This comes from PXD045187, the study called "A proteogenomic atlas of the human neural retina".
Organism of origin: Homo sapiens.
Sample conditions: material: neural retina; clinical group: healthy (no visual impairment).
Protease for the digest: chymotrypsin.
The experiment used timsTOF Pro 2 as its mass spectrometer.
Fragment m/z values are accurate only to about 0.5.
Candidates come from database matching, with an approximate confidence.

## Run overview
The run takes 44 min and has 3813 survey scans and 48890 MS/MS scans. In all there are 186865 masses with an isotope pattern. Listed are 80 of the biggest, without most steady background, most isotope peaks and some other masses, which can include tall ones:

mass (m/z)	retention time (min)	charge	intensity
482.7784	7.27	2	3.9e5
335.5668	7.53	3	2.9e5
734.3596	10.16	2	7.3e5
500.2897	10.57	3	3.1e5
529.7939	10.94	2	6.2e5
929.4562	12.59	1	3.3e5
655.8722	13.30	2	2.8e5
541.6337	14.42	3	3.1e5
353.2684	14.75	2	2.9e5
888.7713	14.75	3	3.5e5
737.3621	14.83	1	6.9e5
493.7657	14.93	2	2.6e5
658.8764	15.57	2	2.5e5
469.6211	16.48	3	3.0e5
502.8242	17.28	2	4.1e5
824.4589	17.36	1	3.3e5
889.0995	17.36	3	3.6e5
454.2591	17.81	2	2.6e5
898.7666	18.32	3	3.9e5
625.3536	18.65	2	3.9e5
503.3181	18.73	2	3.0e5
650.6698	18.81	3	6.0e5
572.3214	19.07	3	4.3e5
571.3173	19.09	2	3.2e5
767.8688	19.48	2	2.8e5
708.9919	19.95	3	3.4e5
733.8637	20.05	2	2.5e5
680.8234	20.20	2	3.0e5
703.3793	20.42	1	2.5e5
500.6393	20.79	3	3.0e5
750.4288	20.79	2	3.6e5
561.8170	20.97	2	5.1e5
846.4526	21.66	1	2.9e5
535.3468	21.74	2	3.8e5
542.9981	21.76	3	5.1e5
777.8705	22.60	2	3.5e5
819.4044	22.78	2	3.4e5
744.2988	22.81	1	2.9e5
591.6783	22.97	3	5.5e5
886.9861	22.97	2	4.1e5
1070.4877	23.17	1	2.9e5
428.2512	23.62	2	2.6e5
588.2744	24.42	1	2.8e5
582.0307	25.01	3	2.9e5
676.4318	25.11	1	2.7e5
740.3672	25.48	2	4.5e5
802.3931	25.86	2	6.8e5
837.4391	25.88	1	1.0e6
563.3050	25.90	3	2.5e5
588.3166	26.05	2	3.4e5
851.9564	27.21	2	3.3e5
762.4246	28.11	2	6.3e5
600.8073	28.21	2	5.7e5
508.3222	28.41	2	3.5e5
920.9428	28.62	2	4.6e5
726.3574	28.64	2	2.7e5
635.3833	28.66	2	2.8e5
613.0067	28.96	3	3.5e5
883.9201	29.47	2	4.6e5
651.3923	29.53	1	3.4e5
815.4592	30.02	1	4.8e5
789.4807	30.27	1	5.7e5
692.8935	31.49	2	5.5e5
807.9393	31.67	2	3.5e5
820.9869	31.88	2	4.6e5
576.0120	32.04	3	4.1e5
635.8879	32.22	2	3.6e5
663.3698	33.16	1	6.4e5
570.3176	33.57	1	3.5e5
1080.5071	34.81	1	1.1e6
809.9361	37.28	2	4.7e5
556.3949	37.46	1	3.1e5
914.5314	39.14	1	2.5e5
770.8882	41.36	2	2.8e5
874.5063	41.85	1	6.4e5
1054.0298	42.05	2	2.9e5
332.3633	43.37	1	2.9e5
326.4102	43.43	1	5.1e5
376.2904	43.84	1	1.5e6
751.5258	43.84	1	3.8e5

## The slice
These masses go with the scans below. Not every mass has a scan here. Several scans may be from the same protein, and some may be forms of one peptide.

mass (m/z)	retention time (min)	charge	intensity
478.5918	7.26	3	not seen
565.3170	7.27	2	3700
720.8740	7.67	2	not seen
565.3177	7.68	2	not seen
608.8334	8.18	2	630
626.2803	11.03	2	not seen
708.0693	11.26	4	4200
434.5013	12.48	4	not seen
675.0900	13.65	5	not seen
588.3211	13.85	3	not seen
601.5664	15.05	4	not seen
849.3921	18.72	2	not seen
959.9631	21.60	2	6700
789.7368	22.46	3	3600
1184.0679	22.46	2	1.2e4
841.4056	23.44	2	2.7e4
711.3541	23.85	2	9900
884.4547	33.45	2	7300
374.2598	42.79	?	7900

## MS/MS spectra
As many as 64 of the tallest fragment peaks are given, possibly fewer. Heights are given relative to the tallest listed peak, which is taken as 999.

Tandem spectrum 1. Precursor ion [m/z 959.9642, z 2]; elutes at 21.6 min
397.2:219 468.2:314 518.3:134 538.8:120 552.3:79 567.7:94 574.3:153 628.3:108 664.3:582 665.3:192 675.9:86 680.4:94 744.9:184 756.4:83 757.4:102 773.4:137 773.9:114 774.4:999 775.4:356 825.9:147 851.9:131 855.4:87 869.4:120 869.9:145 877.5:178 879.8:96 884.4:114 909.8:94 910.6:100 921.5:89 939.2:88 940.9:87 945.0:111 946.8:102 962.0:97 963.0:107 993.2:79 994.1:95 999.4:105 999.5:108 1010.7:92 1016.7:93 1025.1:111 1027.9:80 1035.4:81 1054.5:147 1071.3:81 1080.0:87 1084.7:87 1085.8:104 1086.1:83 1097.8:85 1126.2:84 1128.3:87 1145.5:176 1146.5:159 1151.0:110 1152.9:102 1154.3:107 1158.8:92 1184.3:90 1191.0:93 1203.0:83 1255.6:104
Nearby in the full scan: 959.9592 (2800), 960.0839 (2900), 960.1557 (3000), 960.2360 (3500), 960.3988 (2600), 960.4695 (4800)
Assigned peaks: y3 = 397.2 | y4 = 468.2 | b5 = 518.3 | b6-H2O = 628.3 | y6 = 664.3 | y6 M+1 = 665.3 | b7-H2O = 756.4 | b7-NH3 = 757.4 | b7 = 774.4 | b7 M+1 = 775.4 | b9 = 999.5 | y10 = 1145.5 | y10 M+1 = 1146.5 | b11 = 1255.6
Interpretation: SAPVYQQPQQQPVAQSY, good, 90%
From: LIM and SH3 domain protein 1 (LASP1, Q14847)

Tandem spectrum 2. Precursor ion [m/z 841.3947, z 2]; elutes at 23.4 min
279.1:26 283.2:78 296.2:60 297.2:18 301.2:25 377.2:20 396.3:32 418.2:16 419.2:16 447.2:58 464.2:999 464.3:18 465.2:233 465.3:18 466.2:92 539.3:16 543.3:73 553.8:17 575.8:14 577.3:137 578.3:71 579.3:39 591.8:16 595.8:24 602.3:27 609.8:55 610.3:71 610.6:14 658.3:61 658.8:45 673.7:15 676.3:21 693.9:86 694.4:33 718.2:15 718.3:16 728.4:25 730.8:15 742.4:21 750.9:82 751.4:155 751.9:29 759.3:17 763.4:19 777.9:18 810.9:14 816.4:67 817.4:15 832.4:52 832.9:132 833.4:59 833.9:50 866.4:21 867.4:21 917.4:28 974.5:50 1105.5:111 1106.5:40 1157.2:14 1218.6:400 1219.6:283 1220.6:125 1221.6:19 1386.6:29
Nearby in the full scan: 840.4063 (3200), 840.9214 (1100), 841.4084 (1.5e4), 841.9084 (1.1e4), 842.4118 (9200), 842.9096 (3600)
Assigned peaks: y2-NH3 = 279.1 | y2 = 296.2 | y4-NH3 = 447.2 | y4 = 464.2 | b5 = 543.3 | y5 = 577.3 | b12^2+ = 609.8 | b13^2+ = 658.3 | b14^2+ = 693.9 | b15^2+ = 750.9 | b8 = 816.4 | b8 M+1 = 817.4 | precursor-H2O^2+ = 832.4 | y8 = 866.4 | b9 = 917.4 | b10 = 974.5 | b11 = 1105.5 | b11 M+1 = 1106.5 | b12 = 1218.6 | b12 M+1 = 1219.6 | b14 = 1386.6
Interpretation: GTVERTGDTGMLPANY, firm, 99%
From: LIM and SH3 domain protein 1 (LASP1, Q14847)

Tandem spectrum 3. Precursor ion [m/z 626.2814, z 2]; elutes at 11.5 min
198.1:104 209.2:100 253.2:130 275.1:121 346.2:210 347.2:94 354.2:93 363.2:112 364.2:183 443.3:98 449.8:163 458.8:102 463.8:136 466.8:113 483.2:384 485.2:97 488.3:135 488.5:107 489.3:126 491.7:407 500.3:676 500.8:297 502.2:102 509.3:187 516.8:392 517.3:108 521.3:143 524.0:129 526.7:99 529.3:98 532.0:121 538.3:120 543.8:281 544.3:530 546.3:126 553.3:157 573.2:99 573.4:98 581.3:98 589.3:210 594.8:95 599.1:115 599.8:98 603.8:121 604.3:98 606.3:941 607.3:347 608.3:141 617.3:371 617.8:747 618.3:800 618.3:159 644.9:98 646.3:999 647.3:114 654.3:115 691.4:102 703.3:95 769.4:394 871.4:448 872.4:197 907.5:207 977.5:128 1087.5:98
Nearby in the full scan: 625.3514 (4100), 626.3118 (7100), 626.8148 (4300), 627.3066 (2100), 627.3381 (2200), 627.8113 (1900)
Assigned peaks: y2 = 253.2 | b2 = 275.1 | b3 = 346.2 | y3-H2O = 363.2 | y3-NH3 = 364.2 | b4 = 483.2 | b8^2+ = 500.3 | y4 = 509.3 | y9^2+ = 546.3 | y5-NH3 = 589.3 | y5 = 606.3 | y5 M+1 = 607.3 | precursor-H2O^2+ = 617.3 | b5 = 646.3 | b5 M+1 = 647.3 | y6 = 769.4 | b7 = 871.4 | b7 M+1 = 872.4 | y8 = 977.5
Interpretation: C[Carbamidomethyl]NAHYPKQSF, firm, 99%
From: LIM and SH3 domain protein 1 (LASP1, Q14847) (or a close relative)

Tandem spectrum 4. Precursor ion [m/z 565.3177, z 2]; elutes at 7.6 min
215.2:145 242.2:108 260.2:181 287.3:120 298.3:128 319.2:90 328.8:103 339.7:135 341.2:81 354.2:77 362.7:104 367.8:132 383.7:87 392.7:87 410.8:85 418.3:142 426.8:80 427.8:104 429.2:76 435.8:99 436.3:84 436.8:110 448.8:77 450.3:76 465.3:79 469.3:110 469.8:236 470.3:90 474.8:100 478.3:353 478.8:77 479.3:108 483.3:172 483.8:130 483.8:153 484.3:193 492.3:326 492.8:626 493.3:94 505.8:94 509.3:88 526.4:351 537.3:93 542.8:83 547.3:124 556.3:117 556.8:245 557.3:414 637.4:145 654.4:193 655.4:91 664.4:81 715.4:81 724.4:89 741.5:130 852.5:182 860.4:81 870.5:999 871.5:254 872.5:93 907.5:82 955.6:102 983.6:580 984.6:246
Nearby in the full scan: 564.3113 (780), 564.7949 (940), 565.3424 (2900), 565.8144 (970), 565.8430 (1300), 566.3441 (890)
Assigned peaks: a2 = 242.2 | y2 = 260.2 | b7-H2O^2+ = 426.8 | y8-H2O^2+ = 478.3 | b8^2+ = 492.3 | b4-NH3 = 509.3 | b4 = 526.4 | precursor-H2O^2+ = 556.3 | b5-NH3 = 637.4 | b5 = 654.4 | b5 M+1 = 655.4 | y6-NH3 = 715.4 | b6-NH3 = 724.4 | b6 = 741.5 | b7-H2O = 852.5 | y7 = 860.4 | b7 = 870.5 | b7 M+1 = 871.5 | y8-H2O or a8 = 955.6 | b8 = 983.6 | b8 M+1 = 984.6
Interpretation: RLKQQSELQ, firm, 99%
From: LIM and SH3 domain protein 1 (LASP1, Q14847) (or a close relative)

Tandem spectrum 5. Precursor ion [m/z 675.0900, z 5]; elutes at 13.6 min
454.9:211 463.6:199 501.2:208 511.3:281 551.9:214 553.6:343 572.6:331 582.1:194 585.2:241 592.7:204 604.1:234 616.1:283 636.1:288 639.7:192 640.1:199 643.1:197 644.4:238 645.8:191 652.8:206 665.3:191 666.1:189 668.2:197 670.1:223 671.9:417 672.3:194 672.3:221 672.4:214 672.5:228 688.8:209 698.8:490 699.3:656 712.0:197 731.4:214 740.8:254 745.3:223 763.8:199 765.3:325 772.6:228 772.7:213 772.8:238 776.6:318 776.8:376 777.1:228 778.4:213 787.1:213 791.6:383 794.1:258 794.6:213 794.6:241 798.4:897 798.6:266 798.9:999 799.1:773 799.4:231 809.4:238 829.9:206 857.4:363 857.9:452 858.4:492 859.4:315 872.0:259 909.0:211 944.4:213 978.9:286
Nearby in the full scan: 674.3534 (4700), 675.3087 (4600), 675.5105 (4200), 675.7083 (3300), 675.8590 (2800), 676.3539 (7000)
Assigned peaks: b15^3+ = 553.6 | b16^3+ = 572.6 | b5 = 671.9 | b14^2+ = 765.3 | y22^3+ = 776.8 | b15^2+ = 829.9 | y15^2+ = 857.4 | b16^2+ = 858.4 | y18^2+ = 978.9
Interpretation: HEEFEKSRMGPSGGEGMEPERRDSQDGSSY, good, 90%
From: LIM and SH3 domain protein 1 (LASP1, Q14847)

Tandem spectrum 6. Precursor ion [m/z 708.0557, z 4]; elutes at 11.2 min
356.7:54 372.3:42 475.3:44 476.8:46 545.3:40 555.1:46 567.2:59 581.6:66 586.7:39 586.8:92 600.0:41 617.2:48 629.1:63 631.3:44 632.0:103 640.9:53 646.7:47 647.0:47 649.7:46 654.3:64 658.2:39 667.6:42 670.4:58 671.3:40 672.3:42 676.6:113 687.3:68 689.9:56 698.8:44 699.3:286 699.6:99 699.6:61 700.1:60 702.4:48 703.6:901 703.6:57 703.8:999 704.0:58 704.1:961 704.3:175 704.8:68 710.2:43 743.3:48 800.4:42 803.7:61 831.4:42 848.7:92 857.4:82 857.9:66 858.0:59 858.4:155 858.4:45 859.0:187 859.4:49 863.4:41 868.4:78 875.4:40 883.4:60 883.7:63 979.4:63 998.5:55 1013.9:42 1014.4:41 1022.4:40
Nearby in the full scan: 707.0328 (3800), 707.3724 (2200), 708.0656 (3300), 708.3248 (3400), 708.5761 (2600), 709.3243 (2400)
Assigned peaks: b5 = 632.0 | precursor-H2O^4+ = 703.6 | y15^2+ = 857.4 | y8 or y24^3+ = 858.4
Interpretation: EKSRMGPSGGEGMEPERRDSQDGSSY, good, 90%
From: LIM and SH3 domain protein 1 (LASP1, Q14847)

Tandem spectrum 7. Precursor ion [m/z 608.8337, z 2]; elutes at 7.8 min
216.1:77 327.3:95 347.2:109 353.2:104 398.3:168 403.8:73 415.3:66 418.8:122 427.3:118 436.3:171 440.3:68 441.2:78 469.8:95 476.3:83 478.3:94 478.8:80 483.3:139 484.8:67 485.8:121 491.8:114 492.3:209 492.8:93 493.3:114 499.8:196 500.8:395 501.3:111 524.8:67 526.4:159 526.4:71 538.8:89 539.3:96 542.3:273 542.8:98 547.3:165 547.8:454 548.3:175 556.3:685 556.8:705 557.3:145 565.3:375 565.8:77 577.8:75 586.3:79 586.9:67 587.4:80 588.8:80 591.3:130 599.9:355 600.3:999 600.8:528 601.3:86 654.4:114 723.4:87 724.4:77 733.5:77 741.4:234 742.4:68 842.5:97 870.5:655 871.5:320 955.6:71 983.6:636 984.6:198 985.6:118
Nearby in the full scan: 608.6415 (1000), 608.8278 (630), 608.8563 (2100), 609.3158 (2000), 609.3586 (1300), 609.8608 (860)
Relative to scan 4, this peptide measures about 87.03 Da heavier. The peaks in common include scan 4's b4, b5, b6, b7, b8 and b8^2+. Moved by the same mass: that scan's y2 to 347.2 (y3 here).
Assigned peaks: y2-H2O = 216.1 | y3 = 347.2 | b3 = 398.3 | y4 = 476.3 | b8^2+ = 492.3 | b4 = 526.4 | b9^2+ = 556.3 | precursor-H2O^2+ = 599.9 | b5 = 654.4 | b6-H2O = 723.4 | b6 = 741.4 | b6 M+1 = 742.4 | a7 = 842.5 | b7 = 870.5 | b7 M+1 = 871.5 | a8 = 955.6 | b8 = 983.6 | b8 M+1 = 984.6
Interpretation: RLKQQSELQS, firm, 99%
From: LIM and SH3 domain protein 1 (LASP1, Q14847) (or a close relative)

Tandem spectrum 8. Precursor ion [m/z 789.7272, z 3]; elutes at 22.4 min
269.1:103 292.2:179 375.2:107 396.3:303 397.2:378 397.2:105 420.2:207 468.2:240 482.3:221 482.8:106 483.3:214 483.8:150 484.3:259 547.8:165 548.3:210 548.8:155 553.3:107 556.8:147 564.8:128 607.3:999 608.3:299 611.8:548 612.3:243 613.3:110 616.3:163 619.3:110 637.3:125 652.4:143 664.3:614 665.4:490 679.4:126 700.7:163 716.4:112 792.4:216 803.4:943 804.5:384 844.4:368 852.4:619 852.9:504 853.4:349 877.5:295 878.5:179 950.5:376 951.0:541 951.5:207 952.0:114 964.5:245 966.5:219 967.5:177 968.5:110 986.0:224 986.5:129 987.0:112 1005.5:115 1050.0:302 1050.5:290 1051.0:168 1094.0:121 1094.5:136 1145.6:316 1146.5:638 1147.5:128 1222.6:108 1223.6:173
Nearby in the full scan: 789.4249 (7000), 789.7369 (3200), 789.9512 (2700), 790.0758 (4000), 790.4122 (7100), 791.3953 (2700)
Relative to scan 1, the neutral mass is about 448.25 Da heavier. Recurring here: that scan's y3, y4, y6 and y10. Shifted by that mass: that scan's b5 to 966.5 (b9 here), b7 to 1222.6 (b11 here).
Assigned peaks: y2 = 269.1 | y3 = 397.2 | y4 = 468.2 | b9^2+ = 483.8 | b10^2+ = 547.8 | b6 = 607.3 | b6 M+1 = 608.3 | b11^2+ = 611.8 | y6 = 664.3 | y7 = 792.4 | b8 = 803.4 | b8 M+1 = 804.5 | b15^2+ = 852.4 | b17^2+ = 951.0 | b9 = 966.5 | b18^2+ = 986.0 | b19^2+ = 1050.0 | b20^2+ = 1094.0 | b10 = 1094.5 | y10 = 1145.6 | b11 = 1222.6
Interpretation: HIPTSAPVYQQPQQQPVAQSY, firm, 99%
From: LIM and SH3 domain protein 1 (LASP1, Q14847)

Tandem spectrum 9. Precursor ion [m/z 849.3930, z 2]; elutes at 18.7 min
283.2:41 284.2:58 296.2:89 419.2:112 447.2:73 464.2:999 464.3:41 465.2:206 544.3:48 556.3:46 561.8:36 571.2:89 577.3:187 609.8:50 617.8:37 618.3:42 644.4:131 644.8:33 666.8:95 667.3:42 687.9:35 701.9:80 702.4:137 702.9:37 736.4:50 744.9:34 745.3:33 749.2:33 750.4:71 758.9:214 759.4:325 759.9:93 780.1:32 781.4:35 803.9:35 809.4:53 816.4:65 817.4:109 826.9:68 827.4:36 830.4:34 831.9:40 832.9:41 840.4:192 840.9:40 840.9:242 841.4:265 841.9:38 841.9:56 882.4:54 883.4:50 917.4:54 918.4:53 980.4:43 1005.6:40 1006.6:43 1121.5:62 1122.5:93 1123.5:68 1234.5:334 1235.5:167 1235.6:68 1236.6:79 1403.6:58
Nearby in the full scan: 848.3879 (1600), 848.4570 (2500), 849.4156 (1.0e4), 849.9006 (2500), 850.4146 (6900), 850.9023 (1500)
Relative to scan 2, this peptide measures about 16.00 Da heavier. Recurring here: scan 2's b8, b9, y2, y4 and y5. Moved by the same mass, divided by the ion's charge: scan 2's b11 to 1121.5, b12 to 1234.5, b14^2+ to 701.9, b15^2+ to 758.9, y8 to 882.4.
Assigned peaks: y2 = 296.2 | y4-NH3 = 447.2 | y4 = 464.2 | y5 = 577.3 | b6 = 644.4 | b14^2+ = 701.9 | b15^2+ = 758.9 | y7 = 781.4 | b8 = 816.4 | precursor-H2O^2+ = 840.4 | y8 = 882.4 | b9 = 917.4 | y9-NH3 = 980.4 | b11 = 1121.5 | b12 = 1234.5 | b12 M+1 = 1235.5
Interpretation: GTVERTGDTGM[Oxidation]LPANY, firm, 98%
From: LIM and SH3 domain protein 1 (LASP1, Q14847)

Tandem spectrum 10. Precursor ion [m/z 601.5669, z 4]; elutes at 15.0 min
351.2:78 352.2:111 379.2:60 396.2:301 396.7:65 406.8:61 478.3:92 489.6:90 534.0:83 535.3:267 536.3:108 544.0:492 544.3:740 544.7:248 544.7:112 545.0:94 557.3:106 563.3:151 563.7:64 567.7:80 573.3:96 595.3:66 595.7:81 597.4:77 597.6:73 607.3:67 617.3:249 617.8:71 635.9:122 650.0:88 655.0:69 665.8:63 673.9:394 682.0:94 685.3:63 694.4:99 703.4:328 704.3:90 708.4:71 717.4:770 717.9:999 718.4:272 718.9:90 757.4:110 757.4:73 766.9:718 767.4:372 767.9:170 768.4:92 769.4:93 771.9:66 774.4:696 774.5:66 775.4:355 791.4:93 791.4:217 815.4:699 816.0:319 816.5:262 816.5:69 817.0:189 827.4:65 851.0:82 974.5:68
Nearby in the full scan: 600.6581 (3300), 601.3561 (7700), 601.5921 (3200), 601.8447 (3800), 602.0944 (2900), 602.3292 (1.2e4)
Assigned peaks: b7^2+ = 352.2 | y8^2+ = 396.2 | b5 = 535.3 | b5 M+1 = 536.3 | y16^3+ = 544.3 | y5-NH3 = 563.3 | y12^2+ = 617.3 | b13^2+ = 650.0 | y13^2+ = 673.9 | b7-H2O = 685.3 | y7 = 694.4 | b7 = 703.4 | b7 M+1 = 704.3 | y14-H2O^2+ = 708.4 | y14^2+ = 717.4 | b8-NH3 = 757.4 | y15^2+ = 766.9 | b8 = 774.4 | y8 = 791.4 | y16^2+ = 815.4 | y17^2+ = 851.0
Interpretation: GGYKEPAAPVSIQRSAPGGGGKRY, good, 90%
From: LIM and SH3 domain protein 1 (LASP1, Q14847)

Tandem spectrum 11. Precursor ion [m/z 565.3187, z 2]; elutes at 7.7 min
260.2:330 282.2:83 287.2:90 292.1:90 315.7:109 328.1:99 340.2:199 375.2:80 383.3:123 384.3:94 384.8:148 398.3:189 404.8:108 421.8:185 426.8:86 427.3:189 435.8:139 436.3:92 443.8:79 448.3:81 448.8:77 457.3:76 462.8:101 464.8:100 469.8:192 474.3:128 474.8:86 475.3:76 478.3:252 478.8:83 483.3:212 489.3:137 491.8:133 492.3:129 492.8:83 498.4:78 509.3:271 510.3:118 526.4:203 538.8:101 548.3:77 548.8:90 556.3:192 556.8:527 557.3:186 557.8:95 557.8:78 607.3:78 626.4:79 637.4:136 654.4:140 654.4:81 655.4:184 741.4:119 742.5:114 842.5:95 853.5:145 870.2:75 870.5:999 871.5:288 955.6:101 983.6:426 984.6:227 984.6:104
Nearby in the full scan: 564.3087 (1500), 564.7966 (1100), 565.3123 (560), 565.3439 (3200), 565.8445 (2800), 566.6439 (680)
Same precursor as scan 4 and at about the same time. Recurring here: scan 4's b4, b5, b6, b7, b8 and y2.
Assigned peaks: y2 = 260.2 | b3 = 398.3 | a4 = 498.4 | b4-NH3 = 509.3 | b4-NH3 M+1 = 510.3 | b4 = 526.4 | precursor-H2O^2+ = 556.3 | a5 = 626.4 | b5-NH3 = 637.4 | b5 = 654.4 | b6 = 741.4 | y7-H2O or a7 = 842.5 | b7-NH3 = 853.5 | b7 = 870.5 | b7 M+1 = 871.5 | y8-H2O or a8 = 955.6 | b8 = 983.6 | b8 M+1 = 984.6
Interpretation: RLKQQSELQ, firm, 99%
From: LIM and SH3 domain protein 1 (LASP1, Q14847) (or a close relative)

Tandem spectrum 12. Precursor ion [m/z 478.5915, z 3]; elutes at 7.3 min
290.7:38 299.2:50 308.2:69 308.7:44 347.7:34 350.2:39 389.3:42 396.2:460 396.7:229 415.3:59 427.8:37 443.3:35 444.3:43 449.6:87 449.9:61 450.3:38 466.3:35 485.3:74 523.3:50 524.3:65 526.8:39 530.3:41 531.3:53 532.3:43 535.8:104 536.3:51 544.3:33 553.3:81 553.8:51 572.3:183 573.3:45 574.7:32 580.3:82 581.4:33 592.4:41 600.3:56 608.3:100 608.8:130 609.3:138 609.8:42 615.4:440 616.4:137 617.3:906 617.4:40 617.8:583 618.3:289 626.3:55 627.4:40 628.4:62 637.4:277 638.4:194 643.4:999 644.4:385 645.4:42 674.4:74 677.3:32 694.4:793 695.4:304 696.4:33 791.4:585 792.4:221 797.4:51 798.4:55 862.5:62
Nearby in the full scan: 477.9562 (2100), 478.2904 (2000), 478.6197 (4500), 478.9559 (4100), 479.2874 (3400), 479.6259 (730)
Against scan 10, the neutral mass is about 969.49 Da lighter. Shared peaks include that scan's y7, y8, y8^2+ and y12^2+.
Assigned peaks: y7^2+ = 347.7 | y8^2+ = 396.2 | b9^2+ = 427.8 | y13^3+ = 449.6 | y3 = 466.3 | b4 = 485.3 | y4 = 523.3 | y11^2+ = 553.3 | b5 = 572.3 | b5 M+1 = 573.3 | y5 = 580.3 | y5 M+1 = 581.4 | y12-H2O^2+ = 608.3 | a6 = 615.4 | y12^2+ = 617.3 | b6-NH3 = 626.3 | y6 = 637.4 | b6 = 643.4 | b6 M+1 = 644.4 | y7 = 694.4 | y7 M+1 = 695.4 | y8 = 791.4 | y8 M+1 = 792.4 | b8 = 797.4 | y9 = 862.5
Interpretation: SIQRSAPGGGGKRY, firm, 99%
From: LIM and SH3 domain protein 1 (LASP1, Q14847)

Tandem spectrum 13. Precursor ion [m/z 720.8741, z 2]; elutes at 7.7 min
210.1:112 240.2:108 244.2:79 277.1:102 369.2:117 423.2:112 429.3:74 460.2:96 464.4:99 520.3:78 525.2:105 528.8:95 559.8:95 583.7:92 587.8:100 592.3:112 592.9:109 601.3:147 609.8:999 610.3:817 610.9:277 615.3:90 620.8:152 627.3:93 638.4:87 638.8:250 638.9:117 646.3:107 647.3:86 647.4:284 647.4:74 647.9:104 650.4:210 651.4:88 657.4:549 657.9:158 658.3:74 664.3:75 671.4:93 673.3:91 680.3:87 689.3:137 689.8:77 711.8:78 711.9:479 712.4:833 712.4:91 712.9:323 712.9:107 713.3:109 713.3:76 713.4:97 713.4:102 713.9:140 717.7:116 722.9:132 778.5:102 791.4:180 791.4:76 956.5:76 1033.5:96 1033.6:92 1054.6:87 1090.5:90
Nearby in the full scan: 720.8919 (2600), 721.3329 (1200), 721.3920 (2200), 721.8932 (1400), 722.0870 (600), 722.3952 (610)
Assigned peaks: b2-H2O = 240.2 | b3-H2O = 369.2 | y10^2+ = 592.3 | b10^2+ = 609.8 | b5-NH3 = 646.3 | y6 = 650.4 | y6 M+1 = 651.4 | precursor-H2O^2+ = 711.9 | y7 = 778.5 | b6 = 791.4 | b8 = 1033.5 | y9 = 1054.6 | b9 = 1090.5
Interpretation: KEEFEKNKGKGF, firm, 99%
From: LIM and SH3 domain protein 1 (LASP1, Q14847)

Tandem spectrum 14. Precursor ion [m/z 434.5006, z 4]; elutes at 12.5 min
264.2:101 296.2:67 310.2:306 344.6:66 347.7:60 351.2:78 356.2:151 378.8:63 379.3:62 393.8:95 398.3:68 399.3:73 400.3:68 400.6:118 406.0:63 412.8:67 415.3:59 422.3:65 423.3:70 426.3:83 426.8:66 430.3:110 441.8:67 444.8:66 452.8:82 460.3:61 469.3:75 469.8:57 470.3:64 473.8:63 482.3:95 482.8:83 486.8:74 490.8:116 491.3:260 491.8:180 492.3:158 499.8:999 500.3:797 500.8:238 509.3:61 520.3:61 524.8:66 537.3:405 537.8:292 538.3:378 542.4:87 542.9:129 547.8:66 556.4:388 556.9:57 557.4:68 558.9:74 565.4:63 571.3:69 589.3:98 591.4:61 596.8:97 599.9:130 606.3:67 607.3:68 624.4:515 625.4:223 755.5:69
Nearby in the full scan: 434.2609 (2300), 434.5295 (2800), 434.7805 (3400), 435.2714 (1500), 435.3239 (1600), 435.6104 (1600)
Assigned peaks: y2 = 310.2 | b3 = 398.3 | b10^3+ = 400.6 | y3 = 423.3 | precursor-H2O^4+ = 430.3 | y8^2+ or b8-H2O^2+ = 490.8 | b8^2+ = 499.8 | y4 = 537.3 | b9^2+ = 556.4 | b10^2+ = 599.9 | y5-H2O = 606.3 | y5 = 624.4 | y5 M+1 = 625.4 | b6 = 755.5
Interpretation: RIKKTQDQISNIKY, firm, 99%
From: LIM and SH3 domain protein 1 (LASP1, Q14847)

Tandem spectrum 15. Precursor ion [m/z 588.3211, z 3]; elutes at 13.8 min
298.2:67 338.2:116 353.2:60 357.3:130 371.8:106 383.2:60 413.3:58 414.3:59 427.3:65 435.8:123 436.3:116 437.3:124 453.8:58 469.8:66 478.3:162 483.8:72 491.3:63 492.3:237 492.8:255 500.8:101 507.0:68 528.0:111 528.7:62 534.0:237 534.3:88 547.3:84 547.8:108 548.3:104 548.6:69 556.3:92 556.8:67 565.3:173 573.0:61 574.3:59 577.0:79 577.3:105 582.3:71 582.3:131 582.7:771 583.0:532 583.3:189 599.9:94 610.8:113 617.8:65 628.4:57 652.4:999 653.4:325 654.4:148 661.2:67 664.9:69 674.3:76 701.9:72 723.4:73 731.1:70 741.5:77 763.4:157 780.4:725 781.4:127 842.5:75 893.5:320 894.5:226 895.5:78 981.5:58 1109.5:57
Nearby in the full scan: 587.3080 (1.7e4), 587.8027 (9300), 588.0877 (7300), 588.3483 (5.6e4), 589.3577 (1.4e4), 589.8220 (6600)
Against scan 7, the neutral mass is about 546.29 Da heavier. Recurring here: scan 7's b6, b8^2+ and b9^2+. Moved by the same mass: scan 7's y3 to 893.5 (y7 here).
Assigned peaks: y2 = 338.2 | b7^2+ = 435.8 | y3 = 437.3 | b8^2+ = 492.3 | b13^3+ = 528.0 | y4-H2O or b9-H2O^2+ = 547.3 | y4-NH3 = 548.3 | b9^2+ = 556.3 | y4 = 565.3 | precursor-H2O^3+ = 582.7 | b10^2+ = 599.9 | y5 = 652.4 | y5 M+1 = 653.4 | y11-H2O^2+ = 674.3 | b6-H2O = 723.4 | b6 = 741.5 | y6-NH3 = 763.4 | y6 = 780.4 | y6 M+1 = 781.4 | y7 = 893.5 | y7 M+1 = 894.5 | y9 = 1109.5
Interpretation: RLKQQSELQSQVRY, firm, 99%
From: LIM and SH3 domain protein 1 (LASP1, Q14847)

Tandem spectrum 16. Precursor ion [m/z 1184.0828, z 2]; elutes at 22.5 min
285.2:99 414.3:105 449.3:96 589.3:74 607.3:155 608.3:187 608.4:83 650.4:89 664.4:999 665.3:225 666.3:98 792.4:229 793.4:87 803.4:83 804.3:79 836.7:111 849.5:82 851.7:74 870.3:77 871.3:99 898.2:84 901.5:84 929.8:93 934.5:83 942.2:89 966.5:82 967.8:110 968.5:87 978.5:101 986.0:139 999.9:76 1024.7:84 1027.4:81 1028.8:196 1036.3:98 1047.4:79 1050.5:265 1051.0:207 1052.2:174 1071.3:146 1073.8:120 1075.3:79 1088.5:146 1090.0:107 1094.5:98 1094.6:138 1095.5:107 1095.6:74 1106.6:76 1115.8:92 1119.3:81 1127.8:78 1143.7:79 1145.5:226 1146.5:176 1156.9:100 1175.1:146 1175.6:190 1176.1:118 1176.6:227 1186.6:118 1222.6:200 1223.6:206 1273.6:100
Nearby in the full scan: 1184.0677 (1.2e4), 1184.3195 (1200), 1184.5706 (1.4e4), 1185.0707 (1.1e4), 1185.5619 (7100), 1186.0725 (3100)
The same neutral mass as scan 8, at another charge and at about the same time. Shared peaks include scan 8's b6, b8, b9, b10, b11, y6, y7 and y10.
Assigned peaks: b4 = 449.3 | b6-H2O = 589.3 | b6 = 607.3 | y6 = 664.4 | y6 M+1 = 665.3 | y7 = 792.4 | y7 M+1 = 793.4 | b8 = 803.4 | b9 = 966.5 | b10 = 1094.6 | b10 M+1 = 1095.5 | y10 = 1145.5 | y10 M+1 = 1146.5 | precursor-H2O^2+ = 1175.1 | b11 = 1222.6 | y11 = 1273.6
Interpretation: HIPTSAPVYQQPQQQPVAQSY, firm, 99%
From: LIM and SH3 domain protein 1 (LASP1, Q14847)

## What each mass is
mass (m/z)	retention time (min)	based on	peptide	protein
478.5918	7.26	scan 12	SIQRSAPGGGGKRY	LASP1
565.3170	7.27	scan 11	RLKQQSELQ	LASP1 (or a close relative)
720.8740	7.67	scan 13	KEEFEKNKGKGF	LASP1
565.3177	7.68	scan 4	RLKQQSELQ	LASP1 (or a close relative)
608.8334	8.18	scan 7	RLKQQSELQS	LASP1 (or a close relative)
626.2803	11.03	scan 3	C[Carbamidomethyl]NAHYPKQSF	LASP1 (or a close relative)
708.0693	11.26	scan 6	EKSRMGPSGGEGMEPERRDSQDGSSY	LASP1
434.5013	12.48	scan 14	RIKKTQDQISNIKY	LASP1
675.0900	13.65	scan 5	HEEFEKSRMGPSGGEGMEPERRDSQDGSSY	LASP1
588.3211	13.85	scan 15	RLKQQSELQSQVRY	LASP1
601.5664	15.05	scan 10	GGYKEPAAPVSIQRSAPGGGGKRY	LASP1
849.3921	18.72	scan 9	GTVERTGDTGM[Oxidation]LPANY	LASP1
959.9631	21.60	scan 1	SAPVYQQPQQQPVAQSY	LASP1
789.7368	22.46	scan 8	HIPTSAPVYQQPQQQPVAQSY	LASP1
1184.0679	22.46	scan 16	HIPTSAPVYQQPQQQPVAQSY	LASP1
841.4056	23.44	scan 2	GTVERTGDTGMLPANY	LASP1
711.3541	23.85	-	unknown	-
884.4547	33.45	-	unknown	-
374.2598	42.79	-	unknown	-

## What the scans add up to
- Scans 1, 2, 3, 4, 5, 6, 7, 8, 9, 10, 11, 12, 13, 14, 15 and 16: 13 peptides of LIM and SH3 domain protein 1 (LASP1, Q14847). These scans cover residues 53-62, 73-98, 109-152, 163-207 and 242-257 of its 261 residues. 3 of the peptides could also come from a close relative.